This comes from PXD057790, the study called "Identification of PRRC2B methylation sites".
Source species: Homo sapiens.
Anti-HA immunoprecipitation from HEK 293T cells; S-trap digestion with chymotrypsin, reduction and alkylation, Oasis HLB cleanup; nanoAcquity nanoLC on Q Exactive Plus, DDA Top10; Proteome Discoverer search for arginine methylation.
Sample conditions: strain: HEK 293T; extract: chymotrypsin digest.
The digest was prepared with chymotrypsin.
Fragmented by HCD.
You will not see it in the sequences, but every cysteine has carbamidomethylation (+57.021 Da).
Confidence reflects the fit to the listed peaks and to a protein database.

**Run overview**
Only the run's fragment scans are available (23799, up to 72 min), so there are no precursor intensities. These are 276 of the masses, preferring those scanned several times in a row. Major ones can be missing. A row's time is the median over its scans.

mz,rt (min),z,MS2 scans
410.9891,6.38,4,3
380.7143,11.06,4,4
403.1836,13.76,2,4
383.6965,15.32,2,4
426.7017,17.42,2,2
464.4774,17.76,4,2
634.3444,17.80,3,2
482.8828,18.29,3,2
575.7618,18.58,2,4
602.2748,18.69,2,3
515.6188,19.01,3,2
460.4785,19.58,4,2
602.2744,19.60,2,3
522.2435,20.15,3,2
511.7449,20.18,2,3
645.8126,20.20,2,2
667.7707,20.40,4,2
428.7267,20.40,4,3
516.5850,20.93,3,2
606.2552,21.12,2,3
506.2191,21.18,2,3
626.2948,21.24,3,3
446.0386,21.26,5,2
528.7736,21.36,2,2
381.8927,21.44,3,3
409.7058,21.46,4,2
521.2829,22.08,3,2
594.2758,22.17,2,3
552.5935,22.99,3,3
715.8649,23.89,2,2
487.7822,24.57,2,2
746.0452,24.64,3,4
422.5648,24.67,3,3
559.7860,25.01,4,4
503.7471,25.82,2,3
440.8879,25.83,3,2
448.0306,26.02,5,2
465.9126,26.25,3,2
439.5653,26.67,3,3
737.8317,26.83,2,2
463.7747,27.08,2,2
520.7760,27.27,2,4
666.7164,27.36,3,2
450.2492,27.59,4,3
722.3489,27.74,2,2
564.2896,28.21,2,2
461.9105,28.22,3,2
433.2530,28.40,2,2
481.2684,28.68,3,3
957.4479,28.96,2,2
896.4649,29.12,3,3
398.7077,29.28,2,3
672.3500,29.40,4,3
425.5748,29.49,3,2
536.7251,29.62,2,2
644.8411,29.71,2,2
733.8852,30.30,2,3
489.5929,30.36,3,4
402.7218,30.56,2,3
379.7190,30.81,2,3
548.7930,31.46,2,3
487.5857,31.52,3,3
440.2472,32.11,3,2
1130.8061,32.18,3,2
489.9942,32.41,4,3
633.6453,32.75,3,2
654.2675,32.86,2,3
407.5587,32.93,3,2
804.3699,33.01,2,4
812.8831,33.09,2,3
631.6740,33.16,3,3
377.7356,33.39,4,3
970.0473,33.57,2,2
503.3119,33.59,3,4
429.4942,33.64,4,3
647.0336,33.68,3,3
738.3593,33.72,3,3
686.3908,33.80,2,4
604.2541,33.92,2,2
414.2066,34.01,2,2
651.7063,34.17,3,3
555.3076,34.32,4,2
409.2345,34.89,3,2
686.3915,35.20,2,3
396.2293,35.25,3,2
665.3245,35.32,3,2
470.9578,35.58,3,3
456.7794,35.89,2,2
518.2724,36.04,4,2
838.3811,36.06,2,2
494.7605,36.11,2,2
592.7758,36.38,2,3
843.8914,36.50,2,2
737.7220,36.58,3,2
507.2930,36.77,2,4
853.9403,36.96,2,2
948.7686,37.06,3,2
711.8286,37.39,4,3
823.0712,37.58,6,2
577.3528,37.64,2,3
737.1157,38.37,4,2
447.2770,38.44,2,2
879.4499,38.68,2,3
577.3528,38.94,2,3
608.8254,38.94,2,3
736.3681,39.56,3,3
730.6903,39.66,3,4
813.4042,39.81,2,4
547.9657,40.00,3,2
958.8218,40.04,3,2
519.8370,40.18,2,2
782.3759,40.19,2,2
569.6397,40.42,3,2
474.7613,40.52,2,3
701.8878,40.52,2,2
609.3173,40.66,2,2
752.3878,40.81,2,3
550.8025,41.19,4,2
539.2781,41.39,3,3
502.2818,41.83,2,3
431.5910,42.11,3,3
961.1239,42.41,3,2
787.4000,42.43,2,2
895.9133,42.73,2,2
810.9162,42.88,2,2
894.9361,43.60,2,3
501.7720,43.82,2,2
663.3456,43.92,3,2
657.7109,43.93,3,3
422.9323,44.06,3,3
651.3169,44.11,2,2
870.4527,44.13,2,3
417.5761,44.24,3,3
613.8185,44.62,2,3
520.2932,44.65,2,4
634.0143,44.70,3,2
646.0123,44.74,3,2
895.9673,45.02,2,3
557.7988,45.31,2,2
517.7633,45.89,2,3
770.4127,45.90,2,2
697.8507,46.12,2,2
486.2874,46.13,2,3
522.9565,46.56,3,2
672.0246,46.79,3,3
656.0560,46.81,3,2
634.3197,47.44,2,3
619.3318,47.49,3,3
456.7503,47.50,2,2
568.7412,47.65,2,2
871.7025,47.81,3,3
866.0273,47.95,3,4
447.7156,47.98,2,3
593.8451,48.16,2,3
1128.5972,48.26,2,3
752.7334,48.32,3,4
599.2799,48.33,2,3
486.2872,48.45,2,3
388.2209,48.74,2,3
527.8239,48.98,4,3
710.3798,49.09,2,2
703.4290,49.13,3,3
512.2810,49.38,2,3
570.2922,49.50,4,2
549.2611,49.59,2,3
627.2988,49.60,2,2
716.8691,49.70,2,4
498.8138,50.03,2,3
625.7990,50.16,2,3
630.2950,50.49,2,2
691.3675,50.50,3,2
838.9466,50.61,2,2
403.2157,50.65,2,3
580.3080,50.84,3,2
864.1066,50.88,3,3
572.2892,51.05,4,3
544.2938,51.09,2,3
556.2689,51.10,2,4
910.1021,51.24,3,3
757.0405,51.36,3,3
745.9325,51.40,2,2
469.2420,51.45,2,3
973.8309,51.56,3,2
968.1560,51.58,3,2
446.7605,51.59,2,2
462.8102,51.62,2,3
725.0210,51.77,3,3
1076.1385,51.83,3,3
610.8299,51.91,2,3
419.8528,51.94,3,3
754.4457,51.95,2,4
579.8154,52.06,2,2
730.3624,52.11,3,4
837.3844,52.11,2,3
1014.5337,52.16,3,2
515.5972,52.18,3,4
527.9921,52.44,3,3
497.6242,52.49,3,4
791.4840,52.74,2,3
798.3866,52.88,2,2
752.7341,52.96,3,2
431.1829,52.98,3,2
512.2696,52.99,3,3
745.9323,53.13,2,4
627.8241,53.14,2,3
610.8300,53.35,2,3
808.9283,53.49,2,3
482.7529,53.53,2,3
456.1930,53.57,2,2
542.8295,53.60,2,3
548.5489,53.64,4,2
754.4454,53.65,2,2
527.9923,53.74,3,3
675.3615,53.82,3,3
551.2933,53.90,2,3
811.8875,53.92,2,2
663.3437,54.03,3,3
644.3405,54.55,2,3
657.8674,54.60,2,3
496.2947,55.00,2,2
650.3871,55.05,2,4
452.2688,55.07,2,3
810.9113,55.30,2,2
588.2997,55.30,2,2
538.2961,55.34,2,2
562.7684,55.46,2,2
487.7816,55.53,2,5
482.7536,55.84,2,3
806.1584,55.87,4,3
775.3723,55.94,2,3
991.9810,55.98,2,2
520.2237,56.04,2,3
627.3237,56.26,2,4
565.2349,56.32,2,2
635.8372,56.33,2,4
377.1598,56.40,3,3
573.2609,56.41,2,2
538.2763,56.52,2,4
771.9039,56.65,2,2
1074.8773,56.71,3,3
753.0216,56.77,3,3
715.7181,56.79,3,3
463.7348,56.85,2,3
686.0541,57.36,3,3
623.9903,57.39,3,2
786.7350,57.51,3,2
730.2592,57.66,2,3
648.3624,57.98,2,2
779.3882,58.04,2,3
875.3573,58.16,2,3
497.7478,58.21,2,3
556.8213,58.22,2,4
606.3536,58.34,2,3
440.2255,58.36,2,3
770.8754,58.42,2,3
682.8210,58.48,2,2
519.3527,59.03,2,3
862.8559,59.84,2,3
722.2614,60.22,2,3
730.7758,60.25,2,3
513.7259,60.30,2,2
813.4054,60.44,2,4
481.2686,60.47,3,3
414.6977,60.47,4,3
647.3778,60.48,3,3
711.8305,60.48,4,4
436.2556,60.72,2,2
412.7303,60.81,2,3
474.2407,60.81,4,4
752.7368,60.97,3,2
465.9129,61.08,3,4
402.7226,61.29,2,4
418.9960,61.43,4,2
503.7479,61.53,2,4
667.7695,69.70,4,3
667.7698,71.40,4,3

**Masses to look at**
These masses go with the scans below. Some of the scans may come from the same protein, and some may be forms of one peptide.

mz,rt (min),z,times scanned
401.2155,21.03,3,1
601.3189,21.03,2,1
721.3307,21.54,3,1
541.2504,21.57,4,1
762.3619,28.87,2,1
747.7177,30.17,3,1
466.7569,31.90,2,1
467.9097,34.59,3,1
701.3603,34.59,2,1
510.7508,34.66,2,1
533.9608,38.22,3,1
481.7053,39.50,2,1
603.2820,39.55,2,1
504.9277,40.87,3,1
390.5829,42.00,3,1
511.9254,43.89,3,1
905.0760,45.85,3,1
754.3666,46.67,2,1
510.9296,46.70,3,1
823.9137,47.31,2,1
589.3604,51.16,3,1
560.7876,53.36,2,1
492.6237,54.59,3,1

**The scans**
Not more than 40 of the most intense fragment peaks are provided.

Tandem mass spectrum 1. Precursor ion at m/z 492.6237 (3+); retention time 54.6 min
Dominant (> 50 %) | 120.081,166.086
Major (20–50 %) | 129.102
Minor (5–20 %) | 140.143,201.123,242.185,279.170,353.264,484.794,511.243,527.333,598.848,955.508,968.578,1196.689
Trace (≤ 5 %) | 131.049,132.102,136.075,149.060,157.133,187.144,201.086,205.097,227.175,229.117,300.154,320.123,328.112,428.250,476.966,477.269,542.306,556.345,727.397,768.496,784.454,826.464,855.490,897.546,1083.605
Ions assigned:
166.086,y_1
279.170,y_2
242.185,b_2
428.250,b_4
556.345,b_5
768.496,b_7
897.546,b_8
968.578,b_9
484.794,b_9^2
1196.689,b_11
598.848,b_11^2
201.086,EA internal
201.123,VE-CO internal
229.117,VE internal
300.154,VEA internal
120.081,Imm-F
Peptide: IKEGKLVEALDLF selected as M+1 - 98%
Protein: Pentatricopeptide repeat-containing protein 1, mitochondrial (PTCD1, O75127)

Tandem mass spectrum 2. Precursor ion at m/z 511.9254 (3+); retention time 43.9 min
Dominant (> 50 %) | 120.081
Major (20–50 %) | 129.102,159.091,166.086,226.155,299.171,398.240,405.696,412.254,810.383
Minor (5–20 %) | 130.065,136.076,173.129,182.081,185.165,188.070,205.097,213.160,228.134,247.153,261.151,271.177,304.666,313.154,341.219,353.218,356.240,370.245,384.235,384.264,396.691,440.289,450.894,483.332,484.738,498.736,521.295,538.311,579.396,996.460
Ions assigned:
166.086,y_1
313.154,y_2
384.235,b_3
521.295,b_4
261.151,b_4^2
304.666,b_5^2
810.383,b_7
405.696,b_7^2
996.460,b_8
498.736,b_8^2
396.691,b_7-H2O^2
356.240,a_3
226.155,PK internal
228.134,NI internal
120.081,Imm-F
159.091,Imm-W
Peptide: RNIHSSDWPKFF - 99%
Protein: RNA transcription, translation and transport factor protein (RTRAF, Q9Y224)

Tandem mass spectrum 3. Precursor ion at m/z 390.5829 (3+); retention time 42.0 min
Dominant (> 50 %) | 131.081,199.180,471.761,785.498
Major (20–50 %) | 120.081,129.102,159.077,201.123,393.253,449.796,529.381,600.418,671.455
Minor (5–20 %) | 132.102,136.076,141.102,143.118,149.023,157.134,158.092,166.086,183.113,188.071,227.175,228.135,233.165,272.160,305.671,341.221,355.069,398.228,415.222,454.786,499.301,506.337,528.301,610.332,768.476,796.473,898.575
Ions assigned:
132.102,y_1
529.381,y_4
600.418,y_5
671.455,y_6
785.498,y_7
393.253,y_7^2
898.575,y_8
449.796,y_8^2
506.337,y_9^2
159.077,b_2
272.160,b_3
768.476,y_7-NH3
131.081,a_2
199.180,LI-CO internal
227.175,LI internal
228.135,IN internal
Peptide: SALINAAIRKL - 99%
Protein: Pentatricopeptide repeat-containing protein 1, mitochondrial (PTCD1, O75127)

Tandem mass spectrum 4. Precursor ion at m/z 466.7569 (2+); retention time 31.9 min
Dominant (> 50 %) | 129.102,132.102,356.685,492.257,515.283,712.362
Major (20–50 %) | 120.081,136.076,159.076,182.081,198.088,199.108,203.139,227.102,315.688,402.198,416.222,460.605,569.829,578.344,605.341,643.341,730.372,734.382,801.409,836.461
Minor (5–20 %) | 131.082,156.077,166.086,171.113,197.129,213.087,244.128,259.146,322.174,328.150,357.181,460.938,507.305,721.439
Ions assigned:
132.102,y_1
203.139,y_2
244.128,b_2
402.198,b_4
515.283,b_5
643.341,b_6
322.174,b_6^2
730.372,b_7
801.409,b_8
227.102,b_2-NH3
712.362,b_7-H2O
356.685,b_7-H2O^2
131.082,SA-CO internal
159.076,SA internal
Peptide: KDSALQSAL - 99%
Protein: Pentatricopeptide repeat-containing protein 1, mitochondrial (PTCD1, O75127)

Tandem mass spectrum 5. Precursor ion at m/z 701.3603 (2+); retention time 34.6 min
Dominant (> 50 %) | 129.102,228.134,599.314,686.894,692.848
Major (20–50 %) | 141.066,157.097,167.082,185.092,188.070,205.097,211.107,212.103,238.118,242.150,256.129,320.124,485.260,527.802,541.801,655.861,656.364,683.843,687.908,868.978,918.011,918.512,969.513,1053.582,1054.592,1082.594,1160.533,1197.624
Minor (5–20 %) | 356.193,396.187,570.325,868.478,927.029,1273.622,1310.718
Ions assigned:
205.097,y_1
320.124,y_2
1160.533,y_9
1273.622,y_10
969.513,b_8
485.260,b_8^2
1082.594,b_9
541.801,b_9^2
1197.624,b_10
599.314,b_10^2
692.848,p-NH3^2
Peptide: KIQDRQEAIDW - 98%
Protein: RNA transcription, translation and transport factor protein (RTRAF, Q9Y224)

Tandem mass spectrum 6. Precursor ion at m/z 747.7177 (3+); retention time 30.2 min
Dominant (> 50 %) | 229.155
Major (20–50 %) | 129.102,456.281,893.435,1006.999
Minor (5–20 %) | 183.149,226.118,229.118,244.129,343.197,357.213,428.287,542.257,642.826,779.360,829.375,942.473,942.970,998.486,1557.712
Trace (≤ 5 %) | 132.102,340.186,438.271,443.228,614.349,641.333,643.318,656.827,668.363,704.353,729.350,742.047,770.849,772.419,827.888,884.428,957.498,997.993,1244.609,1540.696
Ions assigned:
132.102,y_1
229.155,y_2
772.419,y_7
957.498,y_9
1244.609,y_12
893.435,y_17^2
942.970,y_18^2
244.129,b_2
357.213,b_3
456.281,b_4
668.363,b_6
642.826,b_12^2
942.473,b_18^2
1006.999,b_19^2
884.428,y_17-H2O^2
226.118,b_2-H2O
340.186,b_3-NH3
438.271,b_4-H2O
997.993,b_19-H2O^2
998.486,b_19-NH3^2
428.287,a_4
742.047,p-NH3^3
229.118,DL internal
443.228,KNAE internal
542.257,PDNSK internal
Peptide: KDLVPDNSKTADNATKNAEPL - 99%
Protein: RNA transcription, translation and transport factor protein (RTRAF, Q9Y224)

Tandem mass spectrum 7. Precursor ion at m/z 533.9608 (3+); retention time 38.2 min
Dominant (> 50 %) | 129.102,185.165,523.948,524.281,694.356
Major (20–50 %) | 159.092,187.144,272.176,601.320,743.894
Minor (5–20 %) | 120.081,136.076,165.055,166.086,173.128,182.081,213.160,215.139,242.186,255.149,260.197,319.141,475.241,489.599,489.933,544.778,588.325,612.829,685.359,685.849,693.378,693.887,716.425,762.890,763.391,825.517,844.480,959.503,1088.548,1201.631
Ions assigned:
182.081,y_1
319.141,y_2
475.241,y_3
588.325,y_4
716.425,y_5
844.480,y_6
959.503,y_7
1088.548,y_8
544.778,y_8^2
1201.631,y_9
601.320,y_9^2
694.356,y_10^2
743.894,y_11^2
213.160,b_2
685.359,y_10-H2O^2
685.849,y_10-NH3^2
185.165,a_2
242.186,KI internal
136.076,Imm-Y
159.092,Imm-W
Peptide: IVWLEDQKIRHY - 99%
Protein: RNA transcription, translation and transport factor protein (RTRAF, Q9Y224)

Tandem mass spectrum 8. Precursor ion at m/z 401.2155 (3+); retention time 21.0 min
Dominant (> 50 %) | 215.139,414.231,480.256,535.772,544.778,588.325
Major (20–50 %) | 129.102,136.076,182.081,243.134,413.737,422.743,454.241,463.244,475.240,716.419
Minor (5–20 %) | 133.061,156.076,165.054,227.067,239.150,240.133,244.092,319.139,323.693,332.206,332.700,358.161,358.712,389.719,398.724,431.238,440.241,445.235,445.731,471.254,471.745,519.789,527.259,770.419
Against scan 7, this peptide measures about 398.24 Da lighter. Recurring here: scan 7's y_1, y_2, y_3, y_4, y_5 and y_8^2.
Ions assigned:
182.081,y_1
319.139,y_2
475.240,y_3
588.325,y_4
716.419,y_5
358.712,y_5^2
422.743,y_6^2
480.256,y_7^2
544.778,y_8^2
243.134,b_2
358.161,b_3
414.231,y_6-NH3^2
471.254,y_7-H2O^2
471.745,y_7-NH3^2
535.772,y_8-H2O^2
215.139,a_2
244.092,DQ internal
136.076,Imm-Y
Peptide: LEDQKIRHY - 99%
Protein: RNA transcription, translation and transport factor protein (RTRAF, Q9Y224)

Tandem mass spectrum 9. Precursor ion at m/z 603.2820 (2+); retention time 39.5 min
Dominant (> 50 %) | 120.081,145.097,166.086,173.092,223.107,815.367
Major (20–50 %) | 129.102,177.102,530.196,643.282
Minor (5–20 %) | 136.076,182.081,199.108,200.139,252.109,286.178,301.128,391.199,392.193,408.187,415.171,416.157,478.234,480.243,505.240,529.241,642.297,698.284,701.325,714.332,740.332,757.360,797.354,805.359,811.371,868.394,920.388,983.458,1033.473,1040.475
Ions assigned:
166.086,y_1
223.107,y_2
391.199,y_4
505.240,y_5
642.297,y_6
805.359,y_7
920.388,y_8
1033.473,y_9
173.092,b_2
286.178,b_3
701.325,b_6
815.367,b_7
408.187,b_7^2
983.458,b_9
1040.475,b_10
797.354,b_7-H2O
145.097,a_2
252.109,HN internal
301.128,YH internal
415.171,YHN internal
416.157,DYH internal
529.241,LDYH internal
530.196,DYHN internal
120.081,Imm-F
136.076,Imm-Y
Peptide: TALDYHNPAGF - 99%
Protein: RNA transcription, translation and transport factor protein (RTRAF, Q9Y224)

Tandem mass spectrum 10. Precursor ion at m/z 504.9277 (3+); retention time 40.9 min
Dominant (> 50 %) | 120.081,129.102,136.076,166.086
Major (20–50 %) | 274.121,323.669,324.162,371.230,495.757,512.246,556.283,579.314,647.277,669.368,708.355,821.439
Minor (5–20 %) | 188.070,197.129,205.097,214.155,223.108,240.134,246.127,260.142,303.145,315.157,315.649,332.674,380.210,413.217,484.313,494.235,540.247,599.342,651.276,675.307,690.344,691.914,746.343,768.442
Ions assigned:
166.086,y_1
223.108,y_2
579.314,y_5
708.355,y_6
821.439,y_7
205.097,y_2-H2O
690.344,y_6-H2O
512.246,b_5-NH3
675.307,b_6-NH3
371.230,LEK internal
484.313,LEKI internal
120.081,Imm-F
136.076,Imm-Y
Peptide: QGKNTYLEKIDGF - 90%
Protein: Pentatricopeptide repeat-containing protein 1, mitochondrial (PTCD1, O75127)

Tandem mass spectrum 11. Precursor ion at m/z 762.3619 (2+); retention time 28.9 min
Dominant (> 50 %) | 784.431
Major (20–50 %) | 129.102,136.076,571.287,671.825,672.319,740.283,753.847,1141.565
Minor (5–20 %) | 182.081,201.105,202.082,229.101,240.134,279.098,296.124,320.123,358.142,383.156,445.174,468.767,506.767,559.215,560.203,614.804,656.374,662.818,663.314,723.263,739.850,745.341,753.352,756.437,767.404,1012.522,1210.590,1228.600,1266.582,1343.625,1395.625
Ions assigned:
182.081,y_1
296.124,y_2
383.156,y_3
1266.582,y_10
1395.625,y_11
656.374,b_5
784.431,b_6
1012.522,b_8
506.767,b_8^2
1141.565,b_9
571.287,b_9^2
1228.600,b_10
614.804,b_10^2
671.825,b_11^2
279.098,y_2-NH3
723.263,y_6-NH3
240.134,b_2-H2O
767.404,b_6-NH3
1210.590,b_10-H2O
662.818,b_11-H2O^2
663.314,b_11-NH3^2
756.437,a_6
753.352,p-H2O^2
753.847,p-NH3^2
201.105,PM-CO internal
202.082,SN internal
229.101,PM internal
358.142,PME internal
445.174,PMES internal
559.215,PMESN internal
136.076,Imm-Y
Peptide: KEERLQPMESNY - 99%
Protein: Pentatricopeptide repeat-containing protein 1, mitochondrial (PTCD1, O75127)

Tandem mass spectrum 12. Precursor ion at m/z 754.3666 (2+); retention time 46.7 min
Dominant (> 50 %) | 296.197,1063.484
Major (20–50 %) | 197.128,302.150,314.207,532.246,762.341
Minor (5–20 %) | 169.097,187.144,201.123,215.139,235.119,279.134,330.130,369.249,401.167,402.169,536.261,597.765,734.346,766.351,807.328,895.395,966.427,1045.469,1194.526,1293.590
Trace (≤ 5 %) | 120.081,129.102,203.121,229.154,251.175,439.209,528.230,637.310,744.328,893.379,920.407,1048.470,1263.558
Ions assigned:
302.150,y_2
439.209,y_3
536.261,y_4
637.310,y_5
766.351,y_6
895.395,y_7
966.427,y_8
1063.484,y_9
532.246,y_9^2
1194.526,y_10
597.765,y_10^2
1293.590,y_11
215.139,b_2
314.207,b_3
1045.469,y_9-H2O
197.128,b_2-H2O
296.197,b_3-H2O
187.144,a_2
169.097,PA internal
201.123,TV internal
235.119,PH internal
330.130,AEE internal
528.230,PAEET internal
Peptide: LTVMPAEETPHPW - 99%
Protein: Pentatricopeptide repeat-containing protein 1, mitochondrial (PTCD1, O75127)

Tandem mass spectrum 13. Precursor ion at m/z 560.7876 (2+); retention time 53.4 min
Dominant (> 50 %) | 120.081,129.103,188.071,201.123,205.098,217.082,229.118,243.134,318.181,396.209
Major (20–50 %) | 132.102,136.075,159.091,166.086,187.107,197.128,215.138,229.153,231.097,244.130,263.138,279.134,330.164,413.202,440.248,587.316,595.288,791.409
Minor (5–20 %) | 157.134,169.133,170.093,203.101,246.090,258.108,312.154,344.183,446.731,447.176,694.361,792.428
Ions assigned:
205.098,y_1
595.288,y_4
694.361,y_5
791.409,y_6
396.209,y_6^2
446.731,y_7^2
229.118,b_2
330.164,b_3
312.154,b_3-H2O
201.123,a_2
413.202,TPVD internal
440.248,PVDK internal
587.316,PVDKF internal
120.081,Imm-F
159.091,Imm-W
Peptide: DLTPVDKFW - 95%
Protein: Sec1 family domain-containing protein 1 (SCFD1, Q8WVM8)

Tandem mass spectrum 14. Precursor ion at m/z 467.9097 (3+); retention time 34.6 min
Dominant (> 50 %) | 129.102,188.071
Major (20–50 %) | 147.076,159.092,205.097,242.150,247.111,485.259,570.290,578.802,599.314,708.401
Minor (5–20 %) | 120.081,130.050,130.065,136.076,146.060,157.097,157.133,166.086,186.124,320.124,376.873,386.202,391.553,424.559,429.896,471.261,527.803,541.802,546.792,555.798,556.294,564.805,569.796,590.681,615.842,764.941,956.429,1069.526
Same neutral mass as scan 5, in a different charge state and at about the same time. The peaks in common include scan 5's b_8^2, b_9^2, b_10^2, y_1 and y_2.
Ions assigned:
205.097,y_1
320.124,y_2
485.259,b_8^2
541.802,b_9^2
599.314,b_10^2
159.092,Imm-W
Peptide: KIQDRQEAIDW - 90%
Protein: RNA transcription, translation and transport factor protein (RTRAF, Q9Y224)

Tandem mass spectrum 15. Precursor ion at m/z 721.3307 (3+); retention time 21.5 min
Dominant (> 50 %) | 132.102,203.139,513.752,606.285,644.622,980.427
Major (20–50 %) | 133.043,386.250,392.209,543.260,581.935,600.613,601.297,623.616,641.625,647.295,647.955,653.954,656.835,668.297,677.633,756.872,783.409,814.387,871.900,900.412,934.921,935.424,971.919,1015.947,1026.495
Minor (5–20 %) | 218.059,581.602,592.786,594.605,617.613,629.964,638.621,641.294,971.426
Ions assigned:
132.102,y_1
203.139,y_2
386.250,b_3
783.409,b_7
392.209,b_7^2
1026.495,b_9
513.752,b_9^2
592.786,b_11^2
656.835,b_12^2
756.872,b_14^2
814.387,b_15^2
871.900,b_16^2
900.412,b_17^2
980.427,b_18^2
1015.947,b_19^2
971.426,b_18-H2O^2
971.919,b_18-NH3^2
218.059,GC internal
133.043,Imm-C(cam)
Peptide: RTKPQGDQDTGKEADDGCAL - 99%
Protein: Pentatricopeptide repeat-containing protein 1, mitochondrial (PTCD1, O75127)

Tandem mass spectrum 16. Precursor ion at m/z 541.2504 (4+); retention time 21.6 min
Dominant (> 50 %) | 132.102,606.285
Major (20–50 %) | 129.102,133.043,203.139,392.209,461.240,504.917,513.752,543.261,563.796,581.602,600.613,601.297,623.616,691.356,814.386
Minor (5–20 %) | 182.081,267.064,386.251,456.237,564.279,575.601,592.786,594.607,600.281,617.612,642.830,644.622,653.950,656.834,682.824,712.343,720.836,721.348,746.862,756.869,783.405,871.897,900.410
The same neutral mass as scan 15, in a different charge state and at about the same time. Shared peaks include scan 15's b_11^2, b_12^2, b_14^2, b_15^2, b_16^2, b_17^2, y_1 and y_2.
Ions assigned:
132.102,y_1
203.139,y_2
386.251,b_3
783.405,b_7
392.209,b_7^2
456.237,b_8^2
513.752,b_9^2
564.279,b_10^2
592.786,b_11^2
656.834,b_12^2
721.348,b_13^2
756.869,b_14^2
504.917,b_14^3
814.386,b_15^2
543.261,b_15^3
871.897,b_16^2
581.602,b_16^3
900.410,b_17^2
600.613,b_17^3
653.950,b_18^3
712.343,b_13-H2O^2
133.043,Imm-C(cam)
Peptide: RTKPQGDQDTGKEADDGCAL - 99%
Protein: Pentatricopeptide repeat-containing protein 1, mitochondrial (PTCD1, O75127)

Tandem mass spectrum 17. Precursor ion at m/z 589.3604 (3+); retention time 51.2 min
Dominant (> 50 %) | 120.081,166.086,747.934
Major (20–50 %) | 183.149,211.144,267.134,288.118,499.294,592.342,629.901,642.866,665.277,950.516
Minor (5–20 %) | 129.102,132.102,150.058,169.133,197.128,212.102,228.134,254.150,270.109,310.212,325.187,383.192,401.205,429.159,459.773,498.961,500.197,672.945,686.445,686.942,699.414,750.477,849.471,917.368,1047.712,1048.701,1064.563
Ions assigned:
166.086,y_1
267.134,y_2
211.144,b_2
310.212,b_3
1047.712,b_10
629.901,b_12^2
686.445,b_13^2
750.477,b_14^2
183.149,a_2
169.133,PV-CO internal
197.128,PV internal
212.102,PN internal
228.134,NL internal
325.187,PNL internal
120.081,Imm-F
686.942,b_13^2+i
Peptide: LPVLAKRGLVPNLQTF - 90%
Protein: Pentatricopeptide repeat-containing protein 1, mitochondrial (PTCD1, O75127)

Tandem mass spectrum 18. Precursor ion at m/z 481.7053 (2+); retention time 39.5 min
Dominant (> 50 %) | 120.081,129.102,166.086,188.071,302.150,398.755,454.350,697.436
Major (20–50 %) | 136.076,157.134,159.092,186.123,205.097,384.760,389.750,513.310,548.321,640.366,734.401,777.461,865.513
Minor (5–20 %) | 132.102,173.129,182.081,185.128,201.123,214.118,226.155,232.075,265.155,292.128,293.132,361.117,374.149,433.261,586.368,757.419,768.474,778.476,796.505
Ions assigned:
205.097,y_1
302.150,y_2
214.118,b_2
374.149,b_3
186.123,a_2
159.092,Imm-W
Peptide: NVCAESPW - 98%
Protein: Pentatricopeptide repeat-containing protein 1, mitochondrial (PTCD1, O75127)

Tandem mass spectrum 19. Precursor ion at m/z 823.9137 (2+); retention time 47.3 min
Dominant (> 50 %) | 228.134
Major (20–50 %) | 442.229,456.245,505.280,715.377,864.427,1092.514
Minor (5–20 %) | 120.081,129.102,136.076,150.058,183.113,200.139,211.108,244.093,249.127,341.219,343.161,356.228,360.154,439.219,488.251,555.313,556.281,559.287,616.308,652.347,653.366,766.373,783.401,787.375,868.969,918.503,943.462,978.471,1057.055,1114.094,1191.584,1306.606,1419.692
Ions assigned:
150.058,y_1
249.127,y_2
505.280,y_5
652.347,y_6
864.427,y_8
978.471,y_9
1092.514,y_10
1191.584,y_11
1306.606,y_12
1419.692,y_13
228.134,b_2
341.219,b_3
456.245,b_4
555.313,b_5
783.401,b_7
488.251,y_5-NH3
211.108,b_2-NH3
439.219,b_4-NH3
766.373,b_7-NH3
200.139,a_2
343.161,NLD internal
356.228,KAGV internal
360.154,PDF internal
442.229,NLDV internal
559.287,PDFKA internal
616.308,PDFKAG internal
120.081,Imm-F
Peptide: INLDVNNPDFKAGVM - 99%
Protein: RNA transcription, translation and transport factor protein (RTRAF, Q9Y224)

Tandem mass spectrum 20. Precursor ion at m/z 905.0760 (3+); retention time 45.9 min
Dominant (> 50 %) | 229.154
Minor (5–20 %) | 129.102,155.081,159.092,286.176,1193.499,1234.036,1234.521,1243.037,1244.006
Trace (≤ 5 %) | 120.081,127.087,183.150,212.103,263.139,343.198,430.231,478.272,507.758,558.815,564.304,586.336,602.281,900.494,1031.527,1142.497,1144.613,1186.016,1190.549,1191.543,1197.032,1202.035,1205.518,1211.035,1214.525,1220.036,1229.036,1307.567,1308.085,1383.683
Ions assigned: -
Peptide: unidentified

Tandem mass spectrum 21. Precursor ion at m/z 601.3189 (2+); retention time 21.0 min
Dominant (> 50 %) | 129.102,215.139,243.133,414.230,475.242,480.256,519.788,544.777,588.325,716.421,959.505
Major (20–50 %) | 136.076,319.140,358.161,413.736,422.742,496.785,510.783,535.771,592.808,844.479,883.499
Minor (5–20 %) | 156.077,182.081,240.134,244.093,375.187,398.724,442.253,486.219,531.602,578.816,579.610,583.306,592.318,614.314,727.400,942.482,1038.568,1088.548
The same neutral mass as scan 8, at another charge and at about the same time. Shared peaks include that scan's y_1, y_2, y_3, y_4, y_5, y_6^2, y_7^2 and y_8^2.
Ions assigned:
182.081,y_1
319.140,y_2
475.242,y_3
588.325,y_4
716.421,y_5
844.479,y_6
422.742,y_6^2
959.505,y_7
480.256,y_7^2
1088.548,y_8
544.777,y_8^2
243.133,b_2
358.161,b_3
486.219,b_4
614.314,b_5
727.400,b_6
883.499,b_7
442.253,b_7^2
510.783,b_8^2
414.230,y_6-NH3^2
942.482,y_7-NH3
535.771,y_8-H2O^2
215.139,a_2
592.318,p-H2O^2
592.808,p-NH3^2
244.093,DQ internal
136.076,Imm-Y
Peptide: LEDQKIRHY - 99%
Protein: RNA transcription, translation and transport factor protein (RTRAF, Q9Y224)

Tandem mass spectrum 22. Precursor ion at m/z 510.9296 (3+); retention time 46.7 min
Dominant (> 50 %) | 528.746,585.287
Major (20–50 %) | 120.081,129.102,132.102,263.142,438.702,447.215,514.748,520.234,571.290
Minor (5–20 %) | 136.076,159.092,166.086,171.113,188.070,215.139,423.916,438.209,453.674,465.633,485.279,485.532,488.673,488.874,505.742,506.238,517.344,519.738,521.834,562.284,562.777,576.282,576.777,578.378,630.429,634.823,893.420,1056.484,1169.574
Ions assigned:
132.102,y_1
263.142,y_2
893.420,b_7
447.215,b_7^2
1056.484,b_8
528.746,b_8^2
1169.574,b_9
585.287,b_9^2
634.823,b_10^2
438.209,b_7-H2O^2
438.702,b_7-NH3^2
519.738,b_8-H2O^2
520.234,b_8-NH3^2
576.282,b_9-H2O^2
576.777,b_9-NH3^2
136.076,Imm-Y
Peptide: QIQRHDDYLVML - 90%
Protein: RNA transcription, translation and transport factor protein (RTRAF, Q9Y224)

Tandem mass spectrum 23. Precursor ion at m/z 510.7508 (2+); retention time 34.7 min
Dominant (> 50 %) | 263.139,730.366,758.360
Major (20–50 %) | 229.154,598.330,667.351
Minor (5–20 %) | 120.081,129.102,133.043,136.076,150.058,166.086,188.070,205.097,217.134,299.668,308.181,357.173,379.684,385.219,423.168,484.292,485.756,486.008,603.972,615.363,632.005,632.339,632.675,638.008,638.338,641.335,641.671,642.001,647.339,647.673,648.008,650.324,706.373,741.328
Ions assigned:
166.086,y_1
263.139,y_2
423.168,y_3
385.219,b_3
484.292,b_4
598.330,b_5
299.668,b_5^2
758.360,b_6
379.684,b_6^2
741.328,b_6-NH3
730.366,a_6
120.081,Imm-F
133.043,Imm-C(cam)
Peptide: LRDVNCPF - 90%
Protein: RNA transcription, translation and transport factor protein (RTRAF, Q9Y224)

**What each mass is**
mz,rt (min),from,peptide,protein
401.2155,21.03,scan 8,LEDQKIRHY,RTRAF
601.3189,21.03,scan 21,LEDQKIRHY,RTRAF
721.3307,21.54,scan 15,RTKPQGDQDTGKEADDGCAL,PTCD1
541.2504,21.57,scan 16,RTKPQGDQDTGKEADDGCAL,PTCD1
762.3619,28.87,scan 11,KEERLQPMESNY,PTCD1
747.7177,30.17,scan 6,KDLVPDNSKTADNATKNAEPL,RTRAF
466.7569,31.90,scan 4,KDSALQSAL,PTCD1
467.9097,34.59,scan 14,KIQDRQEAIDW,RTRAF
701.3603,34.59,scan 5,KIQDRQEAIDW,RTRAF
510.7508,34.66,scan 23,LRDVNCPF,RTRAF
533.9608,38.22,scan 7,IVWLEDQKIRHY,RTRAF
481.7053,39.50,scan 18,NVCAESPW,PTCD1
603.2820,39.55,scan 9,TALDYHNPAGF,RTRAF
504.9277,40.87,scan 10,QGKNTYLEKIDGF,PTCD1
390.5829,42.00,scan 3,SALINAAIRKL,PTCD1
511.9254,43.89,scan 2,RNIHSSDWPKFF,RTRAF
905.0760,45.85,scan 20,unlabelled,-
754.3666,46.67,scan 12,LTVMPAEETPHPW,PTCD1
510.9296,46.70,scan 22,QIQRHDDYLVML,RTRAF
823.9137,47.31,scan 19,INLDVNNPDFKAGVM,RTRAF
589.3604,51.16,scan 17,LPVLAKRGLVPNLQTF,PTCD1
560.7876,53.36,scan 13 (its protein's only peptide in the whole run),DLTPVDKFW,SCFD1 (rests on one peptide)
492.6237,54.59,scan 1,IKEGKLVEALDLF selected as M+1,PTCD1

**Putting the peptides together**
- Scans 1, 3, 4, 10, 11, 12, 15, 16, 17 and 18: 9 peptides of Pentatricopeptide repeat-containing protein 1, mitochondrial (PTCD1, O75127). These scans cover residues 147-159, 165-176, 216-232, 543-558, 591-601, 642-654, 662-674 and 678-697 of its 700 residues.
- Scans 2, 5, 6, 7, 8, 9, 14, 19, 21, 22 and 23: 9 peptides of RNA transcription, translation and transport factor protein (RTRAF, Q9Y224). These scans cover residues 7-17, 29-40, 49-60, 64-82, 100-135 and 142-153 of its 244 residues.